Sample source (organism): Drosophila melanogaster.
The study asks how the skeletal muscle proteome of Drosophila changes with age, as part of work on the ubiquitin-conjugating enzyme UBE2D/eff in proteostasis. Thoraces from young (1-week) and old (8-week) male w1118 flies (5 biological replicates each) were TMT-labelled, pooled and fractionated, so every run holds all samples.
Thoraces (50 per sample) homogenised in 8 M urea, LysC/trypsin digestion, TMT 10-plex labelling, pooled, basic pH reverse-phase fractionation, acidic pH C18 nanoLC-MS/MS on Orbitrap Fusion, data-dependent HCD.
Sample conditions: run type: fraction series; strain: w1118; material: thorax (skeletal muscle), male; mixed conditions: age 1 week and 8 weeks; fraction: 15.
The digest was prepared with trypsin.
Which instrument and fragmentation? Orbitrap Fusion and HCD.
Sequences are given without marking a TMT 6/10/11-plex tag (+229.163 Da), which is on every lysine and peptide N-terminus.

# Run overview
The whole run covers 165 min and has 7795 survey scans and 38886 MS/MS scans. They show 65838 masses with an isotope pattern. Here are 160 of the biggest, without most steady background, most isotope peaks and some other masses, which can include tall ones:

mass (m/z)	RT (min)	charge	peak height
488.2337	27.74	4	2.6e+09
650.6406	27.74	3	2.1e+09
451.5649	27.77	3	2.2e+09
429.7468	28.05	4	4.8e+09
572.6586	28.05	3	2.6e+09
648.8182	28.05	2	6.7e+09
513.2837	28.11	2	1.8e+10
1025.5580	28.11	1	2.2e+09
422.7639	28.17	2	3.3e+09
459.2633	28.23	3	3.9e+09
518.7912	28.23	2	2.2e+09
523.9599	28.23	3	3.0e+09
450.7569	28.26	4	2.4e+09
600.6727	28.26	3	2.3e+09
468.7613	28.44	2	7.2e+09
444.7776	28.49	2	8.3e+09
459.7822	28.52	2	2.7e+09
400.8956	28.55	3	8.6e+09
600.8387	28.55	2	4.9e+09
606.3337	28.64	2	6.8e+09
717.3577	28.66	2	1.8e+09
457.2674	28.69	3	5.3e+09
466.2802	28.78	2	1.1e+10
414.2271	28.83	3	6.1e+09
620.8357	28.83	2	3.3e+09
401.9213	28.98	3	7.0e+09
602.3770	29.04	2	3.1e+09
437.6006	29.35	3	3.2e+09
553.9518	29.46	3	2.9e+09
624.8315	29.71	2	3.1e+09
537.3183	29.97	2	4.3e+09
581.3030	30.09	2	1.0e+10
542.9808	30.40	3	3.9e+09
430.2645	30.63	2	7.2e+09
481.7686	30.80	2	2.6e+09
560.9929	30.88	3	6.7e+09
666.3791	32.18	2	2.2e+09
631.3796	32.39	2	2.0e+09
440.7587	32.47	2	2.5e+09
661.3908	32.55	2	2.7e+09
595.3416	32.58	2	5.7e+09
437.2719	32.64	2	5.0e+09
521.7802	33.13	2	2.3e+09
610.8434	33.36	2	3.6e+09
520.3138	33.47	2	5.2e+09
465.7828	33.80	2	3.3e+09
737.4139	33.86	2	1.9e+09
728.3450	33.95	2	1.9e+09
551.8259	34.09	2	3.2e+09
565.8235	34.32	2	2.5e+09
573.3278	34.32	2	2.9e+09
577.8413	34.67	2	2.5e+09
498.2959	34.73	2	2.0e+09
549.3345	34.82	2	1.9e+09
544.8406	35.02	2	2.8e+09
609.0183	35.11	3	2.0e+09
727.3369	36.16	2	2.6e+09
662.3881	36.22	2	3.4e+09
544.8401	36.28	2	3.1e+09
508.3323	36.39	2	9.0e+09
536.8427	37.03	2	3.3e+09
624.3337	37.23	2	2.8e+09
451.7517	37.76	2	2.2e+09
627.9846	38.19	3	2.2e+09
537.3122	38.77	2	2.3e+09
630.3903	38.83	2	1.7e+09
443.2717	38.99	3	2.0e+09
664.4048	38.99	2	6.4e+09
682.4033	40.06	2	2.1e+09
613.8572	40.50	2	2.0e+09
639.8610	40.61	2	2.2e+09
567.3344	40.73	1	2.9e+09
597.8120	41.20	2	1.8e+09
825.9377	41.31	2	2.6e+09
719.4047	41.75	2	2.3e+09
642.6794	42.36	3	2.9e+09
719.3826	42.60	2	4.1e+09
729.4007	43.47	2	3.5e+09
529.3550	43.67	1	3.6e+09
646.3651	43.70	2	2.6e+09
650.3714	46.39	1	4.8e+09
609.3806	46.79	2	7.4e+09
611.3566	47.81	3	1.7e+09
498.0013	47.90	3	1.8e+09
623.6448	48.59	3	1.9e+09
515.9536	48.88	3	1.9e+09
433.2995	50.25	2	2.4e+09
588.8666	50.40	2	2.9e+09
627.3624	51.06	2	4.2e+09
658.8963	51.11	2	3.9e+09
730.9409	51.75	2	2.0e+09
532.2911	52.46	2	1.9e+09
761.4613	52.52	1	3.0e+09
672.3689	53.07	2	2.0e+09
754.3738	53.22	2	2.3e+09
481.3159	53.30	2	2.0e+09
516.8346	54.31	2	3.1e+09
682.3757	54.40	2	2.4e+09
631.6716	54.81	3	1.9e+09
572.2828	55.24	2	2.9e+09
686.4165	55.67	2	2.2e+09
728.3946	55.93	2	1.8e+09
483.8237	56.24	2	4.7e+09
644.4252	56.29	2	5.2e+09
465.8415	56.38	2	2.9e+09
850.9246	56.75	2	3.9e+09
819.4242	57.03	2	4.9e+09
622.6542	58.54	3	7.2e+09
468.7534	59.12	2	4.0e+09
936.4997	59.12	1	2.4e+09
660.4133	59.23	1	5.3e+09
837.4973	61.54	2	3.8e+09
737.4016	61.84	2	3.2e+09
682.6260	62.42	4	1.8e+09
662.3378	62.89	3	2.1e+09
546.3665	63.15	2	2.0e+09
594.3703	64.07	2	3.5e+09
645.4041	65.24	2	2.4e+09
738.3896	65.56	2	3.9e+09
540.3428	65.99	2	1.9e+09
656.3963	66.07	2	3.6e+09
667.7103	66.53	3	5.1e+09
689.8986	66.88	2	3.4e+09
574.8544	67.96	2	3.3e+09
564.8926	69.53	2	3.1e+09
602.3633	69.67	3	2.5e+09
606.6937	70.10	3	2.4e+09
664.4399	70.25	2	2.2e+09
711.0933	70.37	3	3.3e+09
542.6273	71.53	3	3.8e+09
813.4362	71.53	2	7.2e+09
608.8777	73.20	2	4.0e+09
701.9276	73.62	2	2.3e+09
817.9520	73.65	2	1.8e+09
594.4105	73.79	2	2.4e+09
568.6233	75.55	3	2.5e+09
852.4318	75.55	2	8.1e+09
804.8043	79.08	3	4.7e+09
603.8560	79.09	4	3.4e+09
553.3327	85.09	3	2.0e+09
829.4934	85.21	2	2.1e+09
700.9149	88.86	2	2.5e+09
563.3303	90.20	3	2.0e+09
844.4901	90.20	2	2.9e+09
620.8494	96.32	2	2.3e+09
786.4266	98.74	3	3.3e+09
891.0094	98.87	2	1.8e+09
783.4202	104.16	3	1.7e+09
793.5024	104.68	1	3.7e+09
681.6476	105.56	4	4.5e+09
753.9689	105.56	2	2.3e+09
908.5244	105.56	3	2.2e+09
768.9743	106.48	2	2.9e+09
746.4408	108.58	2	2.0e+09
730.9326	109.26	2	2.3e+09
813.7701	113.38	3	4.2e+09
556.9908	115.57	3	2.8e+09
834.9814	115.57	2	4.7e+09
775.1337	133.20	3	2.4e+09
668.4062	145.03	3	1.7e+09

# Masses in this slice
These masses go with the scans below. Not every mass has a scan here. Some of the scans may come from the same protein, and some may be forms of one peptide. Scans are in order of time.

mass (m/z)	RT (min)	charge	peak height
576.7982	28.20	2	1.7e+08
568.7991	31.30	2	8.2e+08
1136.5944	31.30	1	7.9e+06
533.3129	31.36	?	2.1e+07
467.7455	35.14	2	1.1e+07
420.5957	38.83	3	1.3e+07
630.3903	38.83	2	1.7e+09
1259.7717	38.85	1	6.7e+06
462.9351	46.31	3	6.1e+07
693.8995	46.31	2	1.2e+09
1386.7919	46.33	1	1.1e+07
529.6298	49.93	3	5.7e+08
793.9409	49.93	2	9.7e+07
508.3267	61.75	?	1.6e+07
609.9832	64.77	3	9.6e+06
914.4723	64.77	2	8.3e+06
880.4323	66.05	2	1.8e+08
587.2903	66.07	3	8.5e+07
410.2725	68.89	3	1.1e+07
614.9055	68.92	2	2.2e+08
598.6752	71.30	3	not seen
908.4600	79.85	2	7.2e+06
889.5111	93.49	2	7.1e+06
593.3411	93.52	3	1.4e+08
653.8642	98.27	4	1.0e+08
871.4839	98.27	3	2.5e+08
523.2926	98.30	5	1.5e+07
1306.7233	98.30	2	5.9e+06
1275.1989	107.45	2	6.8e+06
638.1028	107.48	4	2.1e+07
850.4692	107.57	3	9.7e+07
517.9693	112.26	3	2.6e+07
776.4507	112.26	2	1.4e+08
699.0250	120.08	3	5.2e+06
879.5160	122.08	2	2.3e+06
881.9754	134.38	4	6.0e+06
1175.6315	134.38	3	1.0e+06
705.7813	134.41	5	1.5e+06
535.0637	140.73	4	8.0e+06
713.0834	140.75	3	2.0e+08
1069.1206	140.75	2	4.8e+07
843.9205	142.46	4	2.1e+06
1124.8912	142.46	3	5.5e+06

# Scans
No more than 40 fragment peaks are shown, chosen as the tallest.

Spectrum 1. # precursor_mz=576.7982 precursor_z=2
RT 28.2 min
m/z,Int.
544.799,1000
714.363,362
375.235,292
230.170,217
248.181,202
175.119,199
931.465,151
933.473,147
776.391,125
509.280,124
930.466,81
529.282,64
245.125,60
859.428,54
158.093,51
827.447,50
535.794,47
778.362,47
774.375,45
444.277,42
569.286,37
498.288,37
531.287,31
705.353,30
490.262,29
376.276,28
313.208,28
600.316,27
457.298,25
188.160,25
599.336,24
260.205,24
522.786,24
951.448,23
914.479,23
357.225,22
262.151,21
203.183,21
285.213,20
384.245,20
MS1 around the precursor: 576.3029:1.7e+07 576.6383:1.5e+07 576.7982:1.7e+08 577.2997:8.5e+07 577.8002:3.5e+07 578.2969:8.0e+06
Peptide: M[+15.9949]ANTDLSR, 99%
Fragment ions:
175.119  y1
262.151  y2
375.235  y3
490.262  y4
705.353  y6
776.391  y7
778.362  b5
158.093  y1-NH3
245.125  y2-NH3
357.225  y3-H2O
384.245  b2-CH4SO
498.288  b3-CH4SO
599.336  b4-CH4SO
714.363  b5-CH4SO
827.447  b6-CH4SO
914.479  b7-CH4SO
544.799  precursor-CH4SO^2+
230.170  tag ion

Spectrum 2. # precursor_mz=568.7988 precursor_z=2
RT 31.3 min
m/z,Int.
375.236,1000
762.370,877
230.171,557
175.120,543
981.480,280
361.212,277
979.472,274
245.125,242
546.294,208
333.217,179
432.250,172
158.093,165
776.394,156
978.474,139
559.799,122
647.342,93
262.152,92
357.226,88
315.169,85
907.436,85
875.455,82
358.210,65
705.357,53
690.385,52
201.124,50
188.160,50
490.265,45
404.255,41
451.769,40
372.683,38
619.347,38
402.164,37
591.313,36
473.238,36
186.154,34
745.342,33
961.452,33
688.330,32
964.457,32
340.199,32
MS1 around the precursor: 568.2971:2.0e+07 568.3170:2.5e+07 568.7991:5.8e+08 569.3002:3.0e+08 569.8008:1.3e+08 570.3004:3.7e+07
Relative to scan 1, this peptide measures about 16.00 Da lighter. Shared peaks include that scan's y1, y2, y3, y4, y6 and y7. Shifted by that mass: that scan's b5 to 762.370.
Peptide: MANTDLSR, 99%
Fragment ions:
175.120  y1
262.152  y2
375.236  y3
490.265  y4
591.313  y5
705.357  y6
776.394  y7
361.212  b1
432.250  b2
546.294  b3
647.342  b4
762.370  b5
875.455  b6
158.093  y1-NH3
245.125  y2-NH3
357.226  y3-H2O
358.210  y3-NH3
473.238  y4-NH3
688.330  y6-NH3
745.342  b5-NH3
333.217  a1
404.255  a2
619.347  a4
559.799  precursor-H2O^2+
201.124  int(LS)
402.164  int(ANTD)
230.171  tag ion

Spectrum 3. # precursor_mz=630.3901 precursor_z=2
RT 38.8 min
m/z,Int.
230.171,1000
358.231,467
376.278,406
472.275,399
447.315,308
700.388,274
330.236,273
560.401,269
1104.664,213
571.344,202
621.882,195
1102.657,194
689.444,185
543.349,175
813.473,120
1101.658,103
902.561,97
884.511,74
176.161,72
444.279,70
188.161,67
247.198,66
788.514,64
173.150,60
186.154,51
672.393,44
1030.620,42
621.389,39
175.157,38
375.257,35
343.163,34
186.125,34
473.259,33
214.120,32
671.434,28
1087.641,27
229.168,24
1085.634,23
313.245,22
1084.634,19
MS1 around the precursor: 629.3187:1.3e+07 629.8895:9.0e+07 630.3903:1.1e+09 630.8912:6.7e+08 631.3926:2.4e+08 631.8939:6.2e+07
Peptide: QNVELAK, 99%
Fragment ions:
376.278  y1
447.315  y2
560.401  y3
689.444  y4
788.514  y5
902.561  y6
358.231  b1
472.275  b2
571.344  b3
700.388  b4
813.473  b5
884.511  b6
671.434  y4-H2O
330.236  a1
444.279  a2
543.349  a3
672.393  a4
621.389  precursor-H2O^2+
621.882  precursor-NH3^2+
186.125  int(NV-CO)
214.120  int(NV)
343.163  int(NVE)
230.171  tag ion

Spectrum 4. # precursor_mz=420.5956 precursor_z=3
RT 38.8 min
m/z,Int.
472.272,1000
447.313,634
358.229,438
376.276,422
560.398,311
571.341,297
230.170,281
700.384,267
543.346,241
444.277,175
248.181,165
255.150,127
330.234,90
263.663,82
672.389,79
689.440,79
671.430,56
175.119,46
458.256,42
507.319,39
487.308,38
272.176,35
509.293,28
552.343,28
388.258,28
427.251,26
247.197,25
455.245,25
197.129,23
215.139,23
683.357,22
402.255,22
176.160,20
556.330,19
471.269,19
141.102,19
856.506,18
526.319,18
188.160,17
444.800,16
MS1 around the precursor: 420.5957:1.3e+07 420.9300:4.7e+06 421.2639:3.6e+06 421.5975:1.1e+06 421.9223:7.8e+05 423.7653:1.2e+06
The same neutral mass as scan 3, in a different charge state and at about the same time. Recurring here: that scan's b1, b2, b3, b4, y1, y2, y3 and y4.
Peptide: QNVELAK, 99%
Fragment ions:
376.276  y1
447.313  y2
560.398  y3
689.440  y4
358.229  b1
472.272  b2
571.341  b3
700.384  b4
671.430  y4-H2O
455.245  b2-NH3
683.357  b4-NH3
330.234  a1
444.277  a2
543.346  a3
672.389  a4
230.170  tag ion

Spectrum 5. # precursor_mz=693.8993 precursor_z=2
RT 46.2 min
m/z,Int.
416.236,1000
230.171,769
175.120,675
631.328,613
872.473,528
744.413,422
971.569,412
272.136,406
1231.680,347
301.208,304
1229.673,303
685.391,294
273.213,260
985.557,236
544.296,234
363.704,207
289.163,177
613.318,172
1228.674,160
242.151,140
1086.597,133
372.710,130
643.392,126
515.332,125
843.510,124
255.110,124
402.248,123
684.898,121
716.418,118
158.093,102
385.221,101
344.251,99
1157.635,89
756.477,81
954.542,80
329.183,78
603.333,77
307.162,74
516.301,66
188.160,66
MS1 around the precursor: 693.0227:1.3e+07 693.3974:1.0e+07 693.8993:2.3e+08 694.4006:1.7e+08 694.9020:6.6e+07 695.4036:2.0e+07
Peptide: ADQSIQLINR, 99%
Fragment ions:
175.120  y1
289.163  y2
402.248  y3
515.332  y4
643.392  y5
756.477  y6
843.510  y7
971.569  y8
1086.597  y9
301.208  b1
416.236  b2
544.296  b3
631.328  b4
744.413  b5
872.473  b6
985.557  b7
158.093  y1-NH3
272.136  y2-NH3
385.221  y3-NH3
954.542  y8-NH3
613.318  b4-H2O
273.213  a1
516.301  a3
603.333  a4
716.418  a5
684.898  precursor-H2O^2+
685.391  precursor-NH3^2+
242.151  int(IQ)
329.183  int(QSI)
230.171  tag ion

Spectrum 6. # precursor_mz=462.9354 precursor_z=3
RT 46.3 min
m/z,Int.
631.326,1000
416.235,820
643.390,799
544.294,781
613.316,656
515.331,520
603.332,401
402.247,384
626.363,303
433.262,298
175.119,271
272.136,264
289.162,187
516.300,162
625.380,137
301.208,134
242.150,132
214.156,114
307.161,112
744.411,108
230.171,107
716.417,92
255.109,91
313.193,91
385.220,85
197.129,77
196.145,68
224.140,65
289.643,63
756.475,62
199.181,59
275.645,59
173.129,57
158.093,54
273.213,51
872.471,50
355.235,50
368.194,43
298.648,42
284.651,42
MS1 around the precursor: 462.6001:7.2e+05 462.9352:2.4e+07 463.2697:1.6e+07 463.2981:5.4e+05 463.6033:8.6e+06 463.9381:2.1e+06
The same neutral mass as scan 5, in a different charge state and at about the same time. The peaks in common include that scan's b5, b6, y1, y2, y3, y4, y5 and y6.
Peptide: ADQSIQLINR, 99%
Fragment ions:
175.119  y1
289.162  y2
402.247  y3
515.331  y4
643.390  y5
756.475  y6
301.208  b1
416.235  b2
544.294  b3
631.326  b4
744.411  b5
872.471  b6
158.093  y1-NH3
272.136  y2-NH3
385.220  y3-NH3
626.363  y5-NH3
613.316  b4-H2O
273.213  a1
516.300  a3
603.332  a4
716.417  a5
214.156  int(IQ-CO)
242.150  int(IQ)
355.235  int(IQL)
230.171  tag ion

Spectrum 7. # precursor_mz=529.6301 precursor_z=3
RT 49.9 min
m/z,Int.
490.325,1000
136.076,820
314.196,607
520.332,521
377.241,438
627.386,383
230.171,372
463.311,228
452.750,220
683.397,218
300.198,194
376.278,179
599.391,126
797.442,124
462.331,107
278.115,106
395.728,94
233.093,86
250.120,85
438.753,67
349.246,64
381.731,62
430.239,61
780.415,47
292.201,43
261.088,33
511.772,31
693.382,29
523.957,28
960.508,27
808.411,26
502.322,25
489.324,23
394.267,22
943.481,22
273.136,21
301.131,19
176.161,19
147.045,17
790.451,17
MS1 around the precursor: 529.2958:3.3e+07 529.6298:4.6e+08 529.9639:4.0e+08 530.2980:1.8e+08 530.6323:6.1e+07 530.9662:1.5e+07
Peptide: FLHYNYGSK, 99%
Fragment ions:
376.278  y1
463.311  y2
520.332  y3
683.397  y4
797.442  y5
960.508  y6
377.241  b1
490.325  b2
627.386  b3
314.196  b3^2+
790.451  b4
395.728  b4^2+
452.750  b5^2+
502.322  y3-H2O
780.415  y5-NH3
943.481  y6-NH3
349.246  a1
462.331  a2
599.391  a3
523.957  precursor-NH3^3+
250.120  int(YN-CO)
273.136  int(HY-CO)
278.115  int(YN)
301.131  int(HY)
136.076  immonium Y
230.171  tag ion

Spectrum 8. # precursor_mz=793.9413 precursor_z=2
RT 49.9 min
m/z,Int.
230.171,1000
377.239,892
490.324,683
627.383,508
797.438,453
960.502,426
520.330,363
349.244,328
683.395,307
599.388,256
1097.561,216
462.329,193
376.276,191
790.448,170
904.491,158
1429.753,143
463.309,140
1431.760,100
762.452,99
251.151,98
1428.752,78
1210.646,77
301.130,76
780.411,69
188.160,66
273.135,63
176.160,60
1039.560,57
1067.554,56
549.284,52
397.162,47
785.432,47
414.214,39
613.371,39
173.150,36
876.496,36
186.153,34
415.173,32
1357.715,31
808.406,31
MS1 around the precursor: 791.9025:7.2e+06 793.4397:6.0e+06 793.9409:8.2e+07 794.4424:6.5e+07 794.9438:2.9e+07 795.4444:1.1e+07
The same neutral mass as scan 7, at another charge and at about the same time. Shared peaks include scan 7's b3, b4, y1, y2, y3, y4, y5 and y6.
Peptide: FLHYNYGSK, 99%
Fragment ions:
376.276  y1
463.309  y2
520.330  y3
683.395  y4
797.438  y5
960.502  y6
1097.561  y7
549.284  y7^2+
1210.646  y8
377.239  b1
490.324  b2
627.383  b3
790.448  b4
904.491  b5
1067.554  b6
780.411  y5-NH3
349.244  a1
462.329  a2
599.388  a3
762.452  a4
876.496  a5
1039.560  a6
785.432  precursor-NH3^2+
251.151  int(LH)
273.135  int(HY-CO)
301.130  int(HY)
414.214  int(LHY)
415.173  int(HYN)
230.171  tag ion

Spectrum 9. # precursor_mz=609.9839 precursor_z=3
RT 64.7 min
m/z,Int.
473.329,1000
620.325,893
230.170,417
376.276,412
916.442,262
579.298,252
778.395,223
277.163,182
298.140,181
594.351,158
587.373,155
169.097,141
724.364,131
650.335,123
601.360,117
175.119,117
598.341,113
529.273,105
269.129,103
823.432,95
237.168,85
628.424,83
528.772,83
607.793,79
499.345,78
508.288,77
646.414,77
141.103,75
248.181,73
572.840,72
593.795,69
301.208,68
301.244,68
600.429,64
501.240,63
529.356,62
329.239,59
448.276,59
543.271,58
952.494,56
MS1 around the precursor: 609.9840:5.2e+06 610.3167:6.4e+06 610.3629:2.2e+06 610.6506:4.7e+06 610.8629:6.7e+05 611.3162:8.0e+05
Peptide: SFDAQVQVSEGLYR, 99%
Fragment ions:
175.119  y1
508.288  y4
724.364  y6
823.432  y7
579.298  b3
650.335  b4
778.395  b5
230.170  tag ion

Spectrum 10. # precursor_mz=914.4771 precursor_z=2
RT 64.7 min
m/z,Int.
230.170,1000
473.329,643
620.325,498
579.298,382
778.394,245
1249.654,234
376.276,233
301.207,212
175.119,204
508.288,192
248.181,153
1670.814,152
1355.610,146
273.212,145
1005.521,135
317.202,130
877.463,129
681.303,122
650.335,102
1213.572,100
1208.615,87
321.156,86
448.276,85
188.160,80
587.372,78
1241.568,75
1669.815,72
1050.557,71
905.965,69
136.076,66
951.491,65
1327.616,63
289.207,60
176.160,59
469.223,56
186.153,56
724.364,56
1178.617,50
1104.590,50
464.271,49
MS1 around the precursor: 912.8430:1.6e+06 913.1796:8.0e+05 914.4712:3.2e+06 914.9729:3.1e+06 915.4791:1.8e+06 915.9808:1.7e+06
Same neutral mass as scan 9, in a different charge state and at about the same time. Recurring here: scan 9's b3, b4, b5, y1, y4 and y6.
Peptide: SFDAQVQVSEGLYR, 99%
Fragment ions:
175.119  y1
508.288  y4
724.364  y6
951.491  y8
1050.557  y9
1178.617  y10
1249.654  y11
317.202  b1
464.271  b2
579.298  b3
650.335  b4
778.394  b5
877.463  b6
1005.521  b7
1104.590  b8
321.156  y2-NH3
289.207  a1
905.965  precursor-NH3^2+
136.076  immonium Y
230.170  tag ion

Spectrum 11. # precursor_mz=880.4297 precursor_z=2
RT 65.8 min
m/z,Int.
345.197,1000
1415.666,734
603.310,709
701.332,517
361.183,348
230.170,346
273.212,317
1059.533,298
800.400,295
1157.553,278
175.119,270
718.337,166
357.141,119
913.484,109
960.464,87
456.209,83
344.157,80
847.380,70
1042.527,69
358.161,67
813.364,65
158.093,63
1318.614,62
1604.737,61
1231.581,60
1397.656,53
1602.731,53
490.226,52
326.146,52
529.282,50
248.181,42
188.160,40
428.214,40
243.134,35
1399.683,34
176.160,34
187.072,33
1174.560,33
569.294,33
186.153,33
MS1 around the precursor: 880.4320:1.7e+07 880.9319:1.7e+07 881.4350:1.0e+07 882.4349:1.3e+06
Peptide: DPSGDVIEDLEGER, 99%
Fragment ions:
175.119  y1
361.183  y3
490.226  y4
603.310  y5
718.337  y6
847.380  y7
960.464  y8
1059.533  y9
1174.560  y10
1231.581  y11
1318.614  y12
1415.666  y13
345.197  b1
529.282  b3
701.332  b5
800.400  b6
913.484  b7
1042.527  b8
1157.553  b9
1399.683  b11
158.093  y1-NH3
344.157  y3-NH3
1397.656  y13-H2O
187.072  int(EG)
243.134  int(IE)
357.141  int(PSGD)
358.161  int(IED)
456.209  int(PSGDV)
569.294  int(PSGDVI)
230.170  tag ion

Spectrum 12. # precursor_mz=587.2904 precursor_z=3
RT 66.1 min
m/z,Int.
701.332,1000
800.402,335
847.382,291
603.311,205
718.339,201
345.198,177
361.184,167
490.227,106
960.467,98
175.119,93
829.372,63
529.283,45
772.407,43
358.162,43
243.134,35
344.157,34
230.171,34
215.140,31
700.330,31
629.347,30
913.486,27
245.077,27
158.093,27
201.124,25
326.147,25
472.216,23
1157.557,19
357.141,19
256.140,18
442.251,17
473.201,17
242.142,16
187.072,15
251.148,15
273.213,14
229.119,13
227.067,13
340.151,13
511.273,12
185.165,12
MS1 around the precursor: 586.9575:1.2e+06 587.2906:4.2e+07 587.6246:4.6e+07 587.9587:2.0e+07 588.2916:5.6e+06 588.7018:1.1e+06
The same neutral mass as scan 11, in a different charge state and at about the same time. The peaks in common include scan 11's b9, y1, y3, y4, y5, y6, y7 and y8.
Peptide: DPSGDVIEDLEGER, 99%
Fragment ions:
175.119  y1
361.184  y3
490.227  y4
603.311  y5
718.339  y6
847.382  y7
960.467  y8
345.198  b1
442.251  b2
529.283  b3
701.332  b5
800.402  b6
913.486  b7
1157.557  b9
158.093  y1-NH3
344.157  y3-NH3
472.216  y4-H2O
473.201  y4-NH3
700.330  y6-H2O
829.372  y7-H2O
511.273  b3-H2O
772.407  a6
187.072  int(EG)
201.124  int(DL-CO)
215.140  int(IE-CO)
227.067  int(ED-H2O)
229.119  int(DL)
243.134  int(IE)
245.077  int(ED)
340.151  int(IED-H2O)
357.141  int(PSGD)
358.162  int(IED)
230.171  tag ion

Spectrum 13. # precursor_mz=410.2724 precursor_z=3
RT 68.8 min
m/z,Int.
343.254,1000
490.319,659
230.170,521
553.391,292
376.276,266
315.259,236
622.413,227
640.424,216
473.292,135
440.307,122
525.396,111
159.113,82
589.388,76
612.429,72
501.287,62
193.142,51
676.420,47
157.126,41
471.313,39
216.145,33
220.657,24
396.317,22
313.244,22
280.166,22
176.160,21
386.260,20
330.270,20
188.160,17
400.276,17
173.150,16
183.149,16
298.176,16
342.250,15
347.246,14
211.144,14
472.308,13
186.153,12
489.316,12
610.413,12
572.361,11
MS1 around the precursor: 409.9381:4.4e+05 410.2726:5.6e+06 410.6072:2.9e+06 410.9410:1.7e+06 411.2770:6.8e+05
Peptide: LPLSVNK, 99%
Fragment ions:
376.276  y1
490.319  y2
589.388  y3
676.420  y4
343.254  b1
440.307  b2
553.391  b3
640.424  b4
472.308  y2-H2O
473.292  y2-NH3
572.361  y3-NH3
622.413  b4-H2O
315.259  a1
525.396  a3
612.429  a4
183.149  int(PL-CO)
211.144  int(PL)
280.166  int(PLS-H2O)
298.176  int(PLS)
230.170  tag ion

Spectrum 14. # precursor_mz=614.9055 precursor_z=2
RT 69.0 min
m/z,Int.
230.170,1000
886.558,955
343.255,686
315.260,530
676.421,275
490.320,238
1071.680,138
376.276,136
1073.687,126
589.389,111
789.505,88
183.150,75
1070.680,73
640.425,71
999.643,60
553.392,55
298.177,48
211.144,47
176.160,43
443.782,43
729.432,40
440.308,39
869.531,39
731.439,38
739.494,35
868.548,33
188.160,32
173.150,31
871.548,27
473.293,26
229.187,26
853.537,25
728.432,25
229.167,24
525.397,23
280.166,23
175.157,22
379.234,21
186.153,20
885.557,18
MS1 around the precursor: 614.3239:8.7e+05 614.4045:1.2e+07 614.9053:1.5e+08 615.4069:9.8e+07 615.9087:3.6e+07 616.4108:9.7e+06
Same neutral mass as scan 13, at another charge and at about the same time. Recurring here: scan 13's b1, b2, b3, b4, y1, y2, y3 and y4.
Peptide: LPLSVNK, 99%
Fragment ions:
376.276  y1
490.320  y2
589.389  y3
676.421  y4
789.505  y5
886.558  y6
443.782  y6^2+
343.255  b1
440.308  b2
553.392  b3
640.425  b4
739.494  b5
853.537  b6
473.293  y2-NH3
868.548  y6-H2O
869.531  y6-NH3
315.260  a1
525.397  a3
183.150  int(PL-CO)
211.144  int(PL)
280.166  int(PLS-H2O)
298.177  int(PLS)
230.170  tag ion

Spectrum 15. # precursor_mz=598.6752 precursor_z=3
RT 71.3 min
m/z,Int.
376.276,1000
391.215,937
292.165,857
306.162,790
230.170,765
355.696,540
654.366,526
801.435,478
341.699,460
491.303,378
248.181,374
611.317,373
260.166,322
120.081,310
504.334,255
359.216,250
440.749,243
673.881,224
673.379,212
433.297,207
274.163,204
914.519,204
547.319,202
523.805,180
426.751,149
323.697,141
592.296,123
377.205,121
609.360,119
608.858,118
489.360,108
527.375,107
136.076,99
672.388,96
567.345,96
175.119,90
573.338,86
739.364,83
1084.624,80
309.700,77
Peptide: M[+15.9949]PHVAVLFYDK, 99%
Fragment ions:
376.276  y1
491.303  y2
654.366  y3
801.435  y4
914.519  y5
1084.624  y7
377.205  b1
611.317  b3
306.162  b3^2+
355.696  b4^2+
391.215  b5^2+
440.749  b6^2+
547.319  b3-CH4SO
120.081  immonium F
136.076  immonium Y
230.170  tag ion

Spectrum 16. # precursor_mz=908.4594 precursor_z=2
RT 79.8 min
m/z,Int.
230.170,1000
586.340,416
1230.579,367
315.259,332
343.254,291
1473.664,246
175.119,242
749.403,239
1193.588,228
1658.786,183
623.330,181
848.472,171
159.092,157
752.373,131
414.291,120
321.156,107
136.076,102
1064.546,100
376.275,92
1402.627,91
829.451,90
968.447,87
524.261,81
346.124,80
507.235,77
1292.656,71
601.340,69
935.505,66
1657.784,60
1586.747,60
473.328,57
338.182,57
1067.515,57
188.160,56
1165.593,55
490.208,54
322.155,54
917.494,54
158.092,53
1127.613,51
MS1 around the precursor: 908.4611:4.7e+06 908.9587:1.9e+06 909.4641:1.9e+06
Peptide: IAGDYVSEEVWYR, 99%
Fragment ions:
175.119  y1
338.182  y2
524.261  y3
623.330  y4
752.373  y5
968.447  y7
1067.515  y8
1230.579  y9
1402.627  y11
1473.664  y12
343.254  b1
414.291  b2
586.340  b4
749.403  b5
848.472  b6
935.505  b7
1064.546  b8
1193.588  b9
1292.656  b10
158.092  y1-NH3
321.156  y2-NH3
507.235  y3-NH3
917.494  b7-H2O
315.259  a1
1165.593  a9
346.124  int(SEE)
136.076  immonium Y
159.092  immonium W
230.170  tag ion

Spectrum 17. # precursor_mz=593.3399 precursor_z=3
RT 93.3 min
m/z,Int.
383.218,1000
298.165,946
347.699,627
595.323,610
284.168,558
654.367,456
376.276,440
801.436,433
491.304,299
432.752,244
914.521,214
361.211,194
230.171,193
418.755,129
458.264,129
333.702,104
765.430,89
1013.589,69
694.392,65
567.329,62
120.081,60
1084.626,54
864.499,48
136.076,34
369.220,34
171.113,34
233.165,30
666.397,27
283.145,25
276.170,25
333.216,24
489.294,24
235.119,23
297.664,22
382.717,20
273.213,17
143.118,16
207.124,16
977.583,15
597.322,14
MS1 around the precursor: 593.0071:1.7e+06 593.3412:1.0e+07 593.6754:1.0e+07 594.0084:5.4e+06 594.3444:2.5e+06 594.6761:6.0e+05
Relative to scan 15, this peptide measures about 16.01 Da lighter. Shared peaks include scan 15's y1, y2, y3, y4, y5 and y7. Moved by the same mass, divided by the ion's charge: that scan's b3 to 595.323, b3^2+ to 298.165, b4^2+ to 347.699, b5^2+ to 383.218, b6^2+ to 432.752.
Peptide: MPHVAVLFYDK, 99%
Fragment ions:
376.276  y1
491.304  y2
654.367  y3
801.436  y4
914.521  y5
1013.589  y6
1084.626  y7
361.211  b1
458.264  b2
595.323  b3
298.165  b3^2+
694.392  b4
347.699  b4^2+
765.430  b5
383.218  b5^2+
864.499  b6
432.752  b6^2+
977.583  b7
489.294  b7^2+
333.216  a1
567.329  a3
666.397  a4
143.118  int(VA-CO)
171.113  int(VA)
207.124  int(PH-CO)
235.119  int(PH)
120.081  immonium F
136.076  immonium Y
230.171  tag ion

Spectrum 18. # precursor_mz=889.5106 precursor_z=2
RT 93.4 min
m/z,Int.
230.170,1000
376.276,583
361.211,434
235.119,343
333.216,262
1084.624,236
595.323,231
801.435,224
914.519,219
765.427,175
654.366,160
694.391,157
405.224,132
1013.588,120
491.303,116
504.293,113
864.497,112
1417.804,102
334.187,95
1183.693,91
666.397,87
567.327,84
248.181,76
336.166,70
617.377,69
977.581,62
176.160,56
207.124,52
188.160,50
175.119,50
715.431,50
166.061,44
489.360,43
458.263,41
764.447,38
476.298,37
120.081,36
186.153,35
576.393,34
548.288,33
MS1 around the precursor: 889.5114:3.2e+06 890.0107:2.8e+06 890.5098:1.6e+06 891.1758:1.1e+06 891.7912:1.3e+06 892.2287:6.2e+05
The same neutral mass as scan 17, in a different charge state and at about the same time. Shared peaks include scan 17's b7, y1, y2, y3, y4, y5, y6 and y7.
Peptide: MPHVAVLFYDK, 99%
Fragment ions:
376.276  y1
491.303  y2
654.366  y3
801.435  y4
914.519  y5
1013.588  y6
1084.624  y7
1183.693  y8
1417.804  y10
361.211  b1
458.263  b2
595.323  b3
694.391  b4
765.427  b5
864.497  b6
977.581  b7
333.216  a1
567.327  a3
666.397  a4
207.124  int(PH-CO)
235.119  int(PH)
334.187  int(PHV)
405.224  int(PHVA)
504.293  int(PHVAV)
617.377  int(PHVAVL)
120.081  immonium F
230.170  tag ion

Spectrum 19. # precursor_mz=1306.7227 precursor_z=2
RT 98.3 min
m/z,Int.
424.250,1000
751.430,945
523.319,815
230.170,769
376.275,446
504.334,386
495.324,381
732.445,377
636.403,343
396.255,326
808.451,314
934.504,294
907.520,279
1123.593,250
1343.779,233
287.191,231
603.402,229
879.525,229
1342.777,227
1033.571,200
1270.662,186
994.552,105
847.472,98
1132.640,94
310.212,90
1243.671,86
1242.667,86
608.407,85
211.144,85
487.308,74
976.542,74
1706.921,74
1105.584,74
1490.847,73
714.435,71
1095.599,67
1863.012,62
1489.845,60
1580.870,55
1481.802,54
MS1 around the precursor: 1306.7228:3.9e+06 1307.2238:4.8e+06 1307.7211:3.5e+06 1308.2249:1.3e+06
Peptide: GHVIDGVSEFPLVVSDEVQK, 99%
Fragment ions:
376.275  y1
504.334  y2
603.402  y3
732.445  y4
847.472  y5
934.504  y6
1033.571  y7
1132.640  y8
1342.777  y10
1489.845  y11
287.191  b1
424.250  b2
523.319  b3
636.403  b4
751.430  b5
808.451  b6
907.520  b7
994.552  b8
1123.593  b9
1270.662  b10
487.308  y2-NH3
714.435  y4-H2O
976.542  b8-H2O
1105.584  b9-H2O
396.255  a2
495.324  a3
608.407  a4
879.525  a7
1095.599  a9
1242.667  a10
211.144  int(PL)
310.212  int(PLV)
230.170  tag ion
1243.671  a10 M+1
1343.779  y10 M+1
1490.847  y11 M+1

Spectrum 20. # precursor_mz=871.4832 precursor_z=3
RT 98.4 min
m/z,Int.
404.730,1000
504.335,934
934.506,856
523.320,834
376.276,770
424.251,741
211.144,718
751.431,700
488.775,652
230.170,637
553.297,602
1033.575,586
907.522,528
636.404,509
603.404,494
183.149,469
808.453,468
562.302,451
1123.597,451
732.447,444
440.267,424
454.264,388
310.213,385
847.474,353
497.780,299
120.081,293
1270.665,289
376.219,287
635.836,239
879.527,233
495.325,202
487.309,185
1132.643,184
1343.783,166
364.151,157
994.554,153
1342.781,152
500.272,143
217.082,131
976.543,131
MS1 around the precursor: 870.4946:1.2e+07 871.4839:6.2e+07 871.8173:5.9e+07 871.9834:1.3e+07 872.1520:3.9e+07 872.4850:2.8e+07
The same neutral mass as scan 19, at another charge and at about the same time. The peaks in common include scan 19's y2, y3, y4, y5, y6, y7, y8 and y10.
Peptide: GHVIDGVSEFPLVVSDEVQK, 99%
Fragment ions:
376.276  y1
504.335  y2
603.404  y3
732.447  y4
847.474  y5
934.506  y6
1033.575  y7
1132.643  y8
1342.781  y10
424.251  b2
523.320  b3
636.404  b4
751.431  b5
376.219  b5^2+
808.453  b6
404.730  b6^2+
907.522  b7
454.264  b7^2+
994.554  b8
497.780  b8^2+
1123.597  b9
562.302  b9^2+
1270.665  b10
635.836  b10^2+
487.309  y2-NH3
976.543  b8-H2O
488.775  b8-H2O^2+
553.297  b9-H2O^2+
495.325  a3
879.527  a7
183.149  int(PL-CO)
211.144  int(PL)
217.082  int(SE)
310.213  int(PLV)
364.151  int(SEF)
120.081  immonium F
230.170  tag ion
1343.783  y10 M+1

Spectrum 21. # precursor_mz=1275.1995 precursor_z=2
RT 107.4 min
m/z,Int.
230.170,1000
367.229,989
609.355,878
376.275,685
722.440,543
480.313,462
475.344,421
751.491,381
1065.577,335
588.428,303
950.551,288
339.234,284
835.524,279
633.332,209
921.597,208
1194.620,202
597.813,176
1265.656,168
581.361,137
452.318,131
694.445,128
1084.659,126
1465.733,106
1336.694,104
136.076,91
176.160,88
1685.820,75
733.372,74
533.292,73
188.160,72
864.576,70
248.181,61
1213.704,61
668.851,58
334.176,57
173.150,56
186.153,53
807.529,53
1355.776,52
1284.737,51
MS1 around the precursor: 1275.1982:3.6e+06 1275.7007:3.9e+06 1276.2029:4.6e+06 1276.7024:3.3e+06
Peptide: HIELIDDEAAEYGIYIVK, 99%
Fragment ions:
376.275  y1
475.344  y2
588.428  y3
751.491  y4
864.576  y5
921.597  y6
1084.659  y7
1213.704  y8
1284.737  y9
1355.776  y10
367.229  b1
480.313  b2
609.355  b3
722.440  b4
835.524  b5
950.551  b6
1065.577  b7
1194.620  b8
1265.656  b9
633.332  b9^2+
1336.694  b10
668.851  b10^2+
1465.733  b11
733.372  b11^2+
1685.820  b13
339.234  a1
452.318  a2
581.361  a3
694.445  a4
807.529  a5
334.176  int(YGI)
136.076  immonium Y
230.170  tag ion

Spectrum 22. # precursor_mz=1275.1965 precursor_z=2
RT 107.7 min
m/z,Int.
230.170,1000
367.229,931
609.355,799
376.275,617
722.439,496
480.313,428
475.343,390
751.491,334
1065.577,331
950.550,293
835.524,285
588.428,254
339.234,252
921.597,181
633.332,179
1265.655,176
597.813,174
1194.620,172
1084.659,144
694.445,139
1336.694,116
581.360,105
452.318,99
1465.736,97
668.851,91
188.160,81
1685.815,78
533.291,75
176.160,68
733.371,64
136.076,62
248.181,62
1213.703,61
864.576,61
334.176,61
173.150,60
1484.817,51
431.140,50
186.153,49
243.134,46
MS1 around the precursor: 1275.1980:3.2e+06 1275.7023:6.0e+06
Same precursor as scan 21 and at about the same time. Recurring here: that scan's y1, y2, y3, y4, y5, y6, y7 and y8.
Peptide: HIELIDDEAAEYGIYIVK, 99%
Fragment ions:
376.275  y1
475.343  y2
588.428  y3
751.491  y4
864.576  y5
921.597  y6
1084.659  y7
1213.703  y8
1484.817  y11
367.229  b1
480.313  b2
609.355  b3
722.439  b4
835.524  b5
950.550  b6
1065.577  b7
1194.620  b8
1265.655  b9
633.332  b9^2+
1336.694  b10
668.851  b10^2+
1465.736  b11
733.371  b11^2+
1685.815  b13
339.234  a1
452.318  a2
581.360  a3
694.445  a4
243.134  int(IE)
334.176  int(YGI)
431.140  int(DDEA)
136.076  immonium Y
230.170  tag ion

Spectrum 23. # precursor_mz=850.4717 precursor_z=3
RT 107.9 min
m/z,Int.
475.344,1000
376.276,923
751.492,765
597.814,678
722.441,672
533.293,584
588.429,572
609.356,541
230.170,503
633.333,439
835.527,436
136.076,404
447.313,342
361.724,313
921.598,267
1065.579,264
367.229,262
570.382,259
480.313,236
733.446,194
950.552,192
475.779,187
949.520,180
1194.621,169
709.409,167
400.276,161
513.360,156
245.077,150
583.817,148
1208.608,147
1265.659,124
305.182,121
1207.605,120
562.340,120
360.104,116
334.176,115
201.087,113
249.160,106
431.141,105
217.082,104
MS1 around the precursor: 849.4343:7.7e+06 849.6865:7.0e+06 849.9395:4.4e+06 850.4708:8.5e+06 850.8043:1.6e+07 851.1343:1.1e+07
The same neutral mass as scan 21, in a different charge state. Shared peaks include that scan's b8, b9, b9^2+, y1, y2, y3, y4 and y6.
Peptide: HIELIDDEAAEYGIYIVK, 99%
Fragment ions:
376.276  y1
475.344  y2
588.429  y3
751.492  y4
921.598  y6
367.229  b1
480.313  b2
609.356  b3
305.182  b3^2+
722.441  b4
361.724  b4^2+
835.527  b5
950.552  b6
475.779  b6^2+
1065.579  b7
533.293  b7^2+
1194.621  b8
597.814  b8^2+
1265.659  b9
633.333  b9^2+
201.087  int(EA)
217.082  int(DE-CO)
245.077  int(DE)
334.176  int(YGI)
360.104  int(DDE)
431.141  int(DDEA)
136.076  immonium Y
230.170  tag ion

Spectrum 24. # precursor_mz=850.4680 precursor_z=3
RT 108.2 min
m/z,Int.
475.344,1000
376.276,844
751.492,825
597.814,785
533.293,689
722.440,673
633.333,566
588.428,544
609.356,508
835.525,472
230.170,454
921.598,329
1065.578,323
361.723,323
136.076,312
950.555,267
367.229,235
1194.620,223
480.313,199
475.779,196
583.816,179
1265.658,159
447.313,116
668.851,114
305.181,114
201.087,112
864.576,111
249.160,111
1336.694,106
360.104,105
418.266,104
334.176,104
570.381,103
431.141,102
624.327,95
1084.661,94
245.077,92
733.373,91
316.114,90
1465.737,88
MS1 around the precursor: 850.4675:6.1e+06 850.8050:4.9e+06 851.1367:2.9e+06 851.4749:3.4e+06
The same neutral mass as scan 21, at another charge. The peaks in common include that scan's b11^2+, y1, y2, y3, y4, y5, y6 and y7.
Peptide: HIELIDDEAAEYGIYIVK, 99%
Fragment ions:
376.276  y1
475.344  y2
588.428  y3
751.492  y4
864.576  y5
921.598  y6
1084.661  y7
367.229  b1
480.313  b2
609.356  b3
305.181  b3^2+
722.440  b4
361.723  b4^2+
835.525  b5
418.266  b5^2+
950.555  b6
475.779  b6^2+
1065.578  b7
533.293  b7^2+
1194.620  b8
597.814  b8^2+
1265.658  b9
633.333  b9^2+
1336.694  b10
668.851  b10^2+
1465.737  b11
733.373  b11^2+
624.327  b9-H2O^2+
201.087  int(EA)
245.077  int(DE)
316.114  int(DEA)
334.176  int(YGI)
360.104  int(DDE)
431.141  int(DDEA)
136.076  immonium Y
230.170  tag ion

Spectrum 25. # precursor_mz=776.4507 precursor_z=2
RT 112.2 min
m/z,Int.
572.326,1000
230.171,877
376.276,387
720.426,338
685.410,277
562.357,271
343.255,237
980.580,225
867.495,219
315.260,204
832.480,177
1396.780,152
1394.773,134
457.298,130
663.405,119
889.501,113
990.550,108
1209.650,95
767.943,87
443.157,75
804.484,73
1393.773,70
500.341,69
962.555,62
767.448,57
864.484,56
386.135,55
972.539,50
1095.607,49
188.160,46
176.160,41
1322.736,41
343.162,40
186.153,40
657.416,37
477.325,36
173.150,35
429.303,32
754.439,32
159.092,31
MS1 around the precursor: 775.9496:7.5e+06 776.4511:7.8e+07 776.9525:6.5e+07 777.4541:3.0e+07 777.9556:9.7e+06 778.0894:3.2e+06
Peptide: LNDLFGTWK, 99%
Fragment ions:
376.276  y1
562.357  y2
663.405  y3
720.426  y4
867.495  y5
980.580  y6
1095.607  y7
1209.650  y8
343.255  b1
457.298  b2
572.326  b3
685.410  b4
832.480  b5
889.501  b6
990.550  b7
972.539  b7-H2O
315.260  a1
429.303  a2
657.416  a4
804.484  a5
962.555  a7
767.448  precursor-H2O^2+
767.943  precursor-NH3^2+
343.162  int(NDL)
159.092  immonium W
230.171  tag ion

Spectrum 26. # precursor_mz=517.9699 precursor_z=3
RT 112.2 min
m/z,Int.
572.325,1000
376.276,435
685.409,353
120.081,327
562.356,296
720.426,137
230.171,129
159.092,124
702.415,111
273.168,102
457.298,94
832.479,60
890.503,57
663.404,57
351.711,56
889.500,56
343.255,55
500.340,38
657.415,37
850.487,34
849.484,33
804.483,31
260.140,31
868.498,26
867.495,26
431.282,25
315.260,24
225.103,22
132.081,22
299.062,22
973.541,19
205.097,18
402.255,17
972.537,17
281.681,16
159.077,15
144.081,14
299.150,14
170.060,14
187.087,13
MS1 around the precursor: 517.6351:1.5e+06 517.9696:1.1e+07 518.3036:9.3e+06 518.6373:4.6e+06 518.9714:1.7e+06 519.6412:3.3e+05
The same neutral mass as scan 25, at another charge and at about the same time. The peaks in common include that scan's b4, b5, b6, y1, y2, y3, y4 and y5.
Peptide: LNDLFGTWK, 99%
Fragment ions:
376.276  y1
562.356  y2
281.681  y2^2+
663.404  y3
720.426  y4
867.495  y5
343.255  b1
457.298  b2
572.325  b3
685.409  b4
832.479  b5
889.500  b6
273.168  y2-NH3^2+
702.415  y4-H2O
351.711  y4-H2O^2+
849.484  y5-H2O
972.537  b7-H2O
315.260  a1
657.415  a4
804.483  a5
159.077  int(GT)
205.097  int(FG)
120.081  immonium F
159.092  immonium W
230.171  tag ion
850.487  y5-H2O M+1
868.498  y5 M+1
890.503  b6 M+1
973.541  b7-H2O M+1

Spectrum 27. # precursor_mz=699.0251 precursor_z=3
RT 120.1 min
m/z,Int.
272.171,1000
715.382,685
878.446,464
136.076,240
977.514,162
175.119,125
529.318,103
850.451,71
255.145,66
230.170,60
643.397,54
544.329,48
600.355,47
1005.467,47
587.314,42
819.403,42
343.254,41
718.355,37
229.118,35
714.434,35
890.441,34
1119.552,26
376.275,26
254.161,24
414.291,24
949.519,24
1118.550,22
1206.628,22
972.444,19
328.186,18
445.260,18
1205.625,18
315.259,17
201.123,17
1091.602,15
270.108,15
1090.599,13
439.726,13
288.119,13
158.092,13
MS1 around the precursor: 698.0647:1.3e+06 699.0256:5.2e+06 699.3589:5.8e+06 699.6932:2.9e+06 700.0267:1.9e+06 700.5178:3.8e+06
Peptide: LADADYVLDATMSLDPR, 99%
Fragment ions:
175.119  y1
272.171  y2
587.314  y5
718.355  y6
819.403  y7
890.441  y8
1005.467  y9
1118.550  y10
343.254  b1
414.291  b2
529.318  b3
600.355  b4
715.382  b5
878.446  b6
977.514  b7
1090.599  b8
1205.625  b9
158.092  y1-NH3
254.161  y2-H2O
255.145  y2-NH3
315.259  a1
850.451  a6
949.519  a7
201.123  int(SL)
229.118  int(LD)
270.108  int(DAT-H2O)
288.119  int(DAT)
328.186  int(VLD)
136.076  immonium Y
230.170  tag ion
1091.602  b8 M+1
1119.552  y10 M+1
1206.628  b9 M+1

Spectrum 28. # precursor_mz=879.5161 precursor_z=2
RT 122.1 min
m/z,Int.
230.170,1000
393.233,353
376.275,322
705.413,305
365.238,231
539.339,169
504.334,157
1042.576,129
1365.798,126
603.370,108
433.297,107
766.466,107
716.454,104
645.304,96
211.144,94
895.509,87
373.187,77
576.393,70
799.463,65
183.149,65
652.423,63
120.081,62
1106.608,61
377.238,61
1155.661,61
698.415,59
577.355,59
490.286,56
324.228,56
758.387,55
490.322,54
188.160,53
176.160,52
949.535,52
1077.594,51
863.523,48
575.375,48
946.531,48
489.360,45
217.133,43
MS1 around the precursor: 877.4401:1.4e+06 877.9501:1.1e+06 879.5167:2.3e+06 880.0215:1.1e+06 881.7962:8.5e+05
Peptide: YPLLFENLYK, 99%
Fragment ions:
376.275  y1
539.339  y2
652.423  y3
766.466  y4
895.509  y5
1042.576  y6
1155.661  y7
1365.798  y9
393.233  b1
490.286  b2
603.370  b3
716.454  b4
863.523  b5
1106.608  b7
365.238  a1
575.375  a3
183.149  int(PL-CO)
211.144  int(PL)
324.228  int(PLL)
120.081  immonium F
230.170  tag ion

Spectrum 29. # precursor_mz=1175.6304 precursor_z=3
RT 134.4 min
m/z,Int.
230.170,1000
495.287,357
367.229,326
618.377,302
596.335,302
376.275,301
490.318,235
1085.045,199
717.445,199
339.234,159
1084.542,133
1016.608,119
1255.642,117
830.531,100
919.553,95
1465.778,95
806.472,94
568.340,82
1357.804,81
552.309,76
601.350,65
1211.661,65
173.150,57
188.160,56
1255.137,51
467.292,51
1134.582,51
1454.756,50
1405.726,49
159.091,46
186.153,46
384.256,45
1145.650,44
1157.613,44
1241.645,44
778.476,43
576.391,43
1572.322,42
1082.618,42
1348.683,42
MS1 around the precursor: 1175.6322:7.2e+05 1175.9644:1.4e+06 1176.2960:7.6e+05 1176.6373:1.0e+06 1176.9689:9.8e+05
Peptide: HQTPIIYEGELQREEDVLEWLVQNK, 99%
Fragment ions:
376.275  y1
490.318  y2
618.377  y3
717.445  y4
830.531  y5
1016.608  y6
1145.650  y7
1357.804  y9
1157.613  y17^2+
367.229  b1
495.287  b2
596.335  b3
806.472  b5
919.553  b6
1082.618  b7
1211.661  b8
1084.542  b16^2+
1255.137  b19^2+
601.350  y3-NH3
339.234  a1
467.292  a2
568.340  a3
778.476  a5
159.091  immonium W
230.170  tag ion
1085.045  b16^2+ M+1
1255.642  b19^2+ M+1

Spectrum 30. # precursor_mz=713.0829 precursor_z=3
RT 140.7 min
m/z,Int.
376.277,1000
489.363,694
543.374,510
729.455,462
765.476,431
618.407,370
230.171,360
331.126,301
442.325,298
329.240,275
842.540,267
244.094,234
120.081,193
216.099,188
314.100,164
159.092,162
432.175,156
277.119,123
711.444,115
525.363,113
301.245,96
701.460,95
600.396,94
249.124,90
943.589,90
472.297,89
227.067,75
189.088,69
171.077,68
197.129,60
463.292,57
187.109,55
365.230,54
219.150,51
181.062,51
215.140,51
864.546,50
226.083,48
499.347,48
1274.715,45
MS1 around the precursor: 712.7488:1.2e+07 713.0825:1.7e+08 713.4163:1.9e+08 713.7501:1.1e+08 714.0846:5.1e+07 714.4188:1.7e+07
Peptide: VITWLTSQDVFEIK, 99%
Fragment ions:
376.277  y1
489.363  y2
618.407  y3
765.476  y4
864.546  y5
329.240  b1
442.325  b2
543.374  b3
729.455  b4
842.540  b5
943.589  b6
600.396  y3-H2O
525.363  b3-H2O
711.444  b4-H2O
301.245  a1
701.460  a4
171.077  int(TS-H2O)
189.088  int(TS)
197.129  int(IT-H2O)
215.140  int(IT)
216.099  int(SQ)
244.094  int(QD)
249.124  int(FE-CO)
277.119  int(FE)
331.126  int(SQD)
432.175  int(TSQD)
120.081  immonium F
159.092  immonium W
230.171  tag ion

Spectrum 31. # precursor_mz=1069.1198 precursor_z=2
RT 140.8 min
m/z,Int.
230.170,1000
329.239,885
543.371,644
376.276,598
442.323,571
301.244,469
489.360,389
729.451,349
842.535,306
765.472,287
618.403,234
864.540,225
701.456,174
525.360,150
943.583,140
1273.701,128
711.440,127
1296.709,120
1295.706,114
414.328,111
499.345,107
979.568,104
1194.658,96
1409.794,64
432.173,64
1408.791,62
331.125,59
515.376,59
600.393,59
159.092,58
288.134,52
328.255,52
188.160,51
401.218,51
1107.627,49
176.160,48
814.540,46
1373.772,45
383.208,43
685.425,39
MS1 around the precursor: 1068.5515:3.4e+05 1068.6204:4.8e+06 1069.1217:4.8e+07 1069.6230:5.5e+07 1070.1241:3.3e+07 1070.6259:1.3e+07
The same neutral mass as scan 30, at another charge and at about the same time. Shared peaks include that scan's b4, b5, b6, y1, y2, y3, y4 and y5.
Peptide: VITWLTSQDVFEIK, 99%
Fragment ions:
376.276  y1
489.360  y2
618.403  y3
765.472  y4
864.540  y5
979.568  y6
1107.627  y7
1194.658  y8
1295.706  y9
1408.791  y10
329.239  b1
442.323  b2
543.371  b3
729.451  b4
842.535  b5
943.583  b6
1273.701  b9
600.393  y3-H2O
525.360  b3-H2O
711.440  b4-H2O
301.244  a1
414.328  a2
515.376  a3
701.456  a4
814.540  a5
288.134  int(TW)
331.125  int(SQD)
383.208  int(ITW-H2O)
401.218  int(ITW)
432.173  int(TSQD)
159.092  immonium W
230.170  tag ion
1296.709  y9 M+1
1409.794  y10 M+1

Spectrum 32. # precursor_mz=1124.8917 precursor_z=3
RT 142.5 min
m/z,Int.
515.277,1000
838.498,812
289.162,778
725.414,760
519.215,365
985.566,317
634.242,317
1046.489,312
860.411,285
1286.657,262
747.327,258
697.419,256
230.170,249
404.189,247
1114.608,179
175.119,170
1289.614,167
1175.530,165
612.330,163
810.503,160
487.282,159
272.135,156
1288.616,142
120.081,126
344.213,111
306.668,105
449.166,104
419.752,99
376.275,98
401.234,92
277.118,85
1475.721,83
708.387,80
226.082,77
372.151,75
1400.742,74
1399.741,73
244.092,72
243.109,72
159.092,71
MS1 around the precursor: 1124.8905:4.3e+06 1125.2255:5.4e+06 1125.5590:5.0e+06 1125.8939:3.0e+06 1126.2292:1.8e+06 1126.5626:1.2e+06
Peptide: NGNPLLFEGDLQNEQSVLEWLIDDDNR, 99%
Fragment ions:
175.119  y1
289.162  y2
404.189  y3
519.215  y4
634.242  y5
747.327  y6
860.411  y7
1046.489  y8
1175.530  y9
1288.616  y10
344.213  b1
401.234  b2
515.277  b3
612.330  b4
725.414  b5
838.498  b6
985.566  b7
1114.608  b8
1286.657  b10
1399.741  b11
272.135  y2-NH3
708.387  b5-NH3
487.282  a3
697.419  a5
810.503  a6
226.082  int(NE-H2O)
243.109  int(QN)
244.092  int(NE)
277.118  int(FE)
372.151  int(QNE)
449.166  int(FEGD)
120.081  immonium F
159.092  immonium W
230.170  tag ion
1289.614  y10 M+1
1400.742  b11 M+1

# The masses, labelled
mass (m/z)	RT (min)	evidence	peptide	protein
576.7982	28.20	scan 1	M[+15.9949]ANTDLSR	RpL4
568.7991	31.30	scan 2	MANTDLSR	RpL4
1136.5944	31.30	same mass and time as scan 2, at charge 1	MANTDLSR	RpL4
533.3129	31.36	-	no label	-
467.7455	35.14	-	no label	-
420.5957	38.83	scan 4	QNVELAK	RpL4
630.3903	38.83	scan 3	QNVELAK	RpL4
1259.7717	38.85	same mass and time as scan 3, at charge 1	QNVELAK	RpL4
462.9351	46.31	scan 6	ADQSIQLINR	hlk
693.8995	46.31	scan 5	ADQSIQLINR	hlk
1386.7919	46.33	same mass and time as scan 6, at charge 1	ADQSIQLINR	hlk
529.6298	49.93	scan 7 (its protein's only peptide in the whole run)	FLHYNYGSK	Mpc1 (rests on one peptide)
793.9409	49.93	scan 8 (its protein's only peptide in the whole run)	FLHYNYGSK	Mpc1 (rests on one peptide)
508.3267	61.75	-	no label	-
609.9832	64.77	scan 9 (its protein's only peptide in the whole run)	SFDAQVQVSEGLYR	Uncharacterized protein, isoform C (A8JQY2) (rests on one peptide)
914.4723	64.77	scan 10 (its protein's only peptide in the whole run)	SFDAQVQVSEGLYR	Uncharacterized protein, isoform C (A8JQY2) (rests on one peptide)
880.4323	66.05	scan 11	DPSGDVIEDLEGER	hlk
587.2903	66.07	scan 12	DPSGDVIEDLEGER	hlk
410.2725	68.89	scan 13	LPLSVNK	AP-2alpha
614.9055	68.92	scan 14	LPLSVNK	AP-2alpha
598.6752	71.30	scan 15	M[+15.9949]PHVAVLFYDK	hlk
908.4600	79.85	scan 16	IAGDYVSEEVWYR	AP-2alpha
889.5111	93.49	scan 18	MPHVAVLFYDK	hlk
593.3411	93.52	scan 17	MPHVAVLFYDK	hlk
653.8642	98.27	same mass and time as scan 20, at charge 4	GHVIDGVSEFPLVVSDEVQK	RpL4
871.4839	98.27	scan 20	GHVIDGVSEFPLVVSDEVQK	RpL4
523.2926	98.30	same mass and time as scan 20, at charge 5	GHVIDGVSEFPLVVSDEVQK	RpL4
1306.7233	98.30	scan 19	GHVIDGVSEFPLVVSDEVQK	RpL4
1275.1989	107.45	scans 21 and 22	HIELIDDEAAEYGIYIVK	hlk
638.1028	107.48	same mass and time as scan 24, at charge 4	HIELIDDEAAEYGIYIVK	hlk
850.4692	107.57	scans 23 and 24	HIELIDDEAAEYGIYIVK	hlk
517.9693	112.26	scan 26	LNDLFGTWK	RpL4
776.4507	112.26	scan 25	LNDLFGTWK	RpL4
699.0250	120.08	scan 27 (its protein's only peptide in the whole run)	LADADYVLDATMSLDPR	orb2 (rests on one peptide)
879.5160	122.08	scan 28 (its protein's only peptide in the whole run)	YPLLFENLYK	RhoGEF2 (rests on one peptide)
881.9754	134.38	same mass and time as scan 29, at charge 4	HQTPIIYEGELQREEDVLEWLVQNK	hlk
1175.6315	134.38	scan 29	HQTPIIYEGELQREEDVLEWLVQNK	hlk
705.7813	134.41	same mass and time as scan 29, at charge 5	HQTPIIYEGELQREEDVLEWLVQNK	hlk
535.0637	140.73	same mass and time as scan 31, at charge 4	VITWLTSQDVFEIK	hlk
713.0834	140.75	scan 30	VITWLTSQDVFEIK	hlk
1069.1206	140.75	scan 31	VITWLTSQDVFEIK	hlk
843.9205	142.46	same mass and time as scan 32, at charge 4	NGNPLLFEGDLQNEQSVLEWLIDDDNR	hlk
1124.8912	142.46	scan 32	NGNPLLFEGDLQNEQSVLEWLIDDDNR	hlk

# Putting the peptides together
- Scans 1, 2, 3, 4, 19, 20, 25 and 26: 4 peptides of Large ribosomal subunit protein uL4 (RpL4, P09180). These scans cover residues 144-163, 263-271, 287-294 and 361-367 of its 401 residues.
- Scans 5, 6, 11, 12, 15, 17, 18, 21, 22, 23, 24, 29, 30, 31 and 32: 7 peptides of Hulk, isoform F (hlk, E1JGY6). These scans cover residues 245-269, 503-513, 1016-1025, 1056-1073, 1231-1244, 1501-1527 and 1625-1638 of its 1786 residues.
- Scans 13, 14 and 16: 2 peptides of AP-2 complex subunit alpha (AP-2alpha, P91926). These scans cover residues 452-464 and 820-826 of its 940 residues.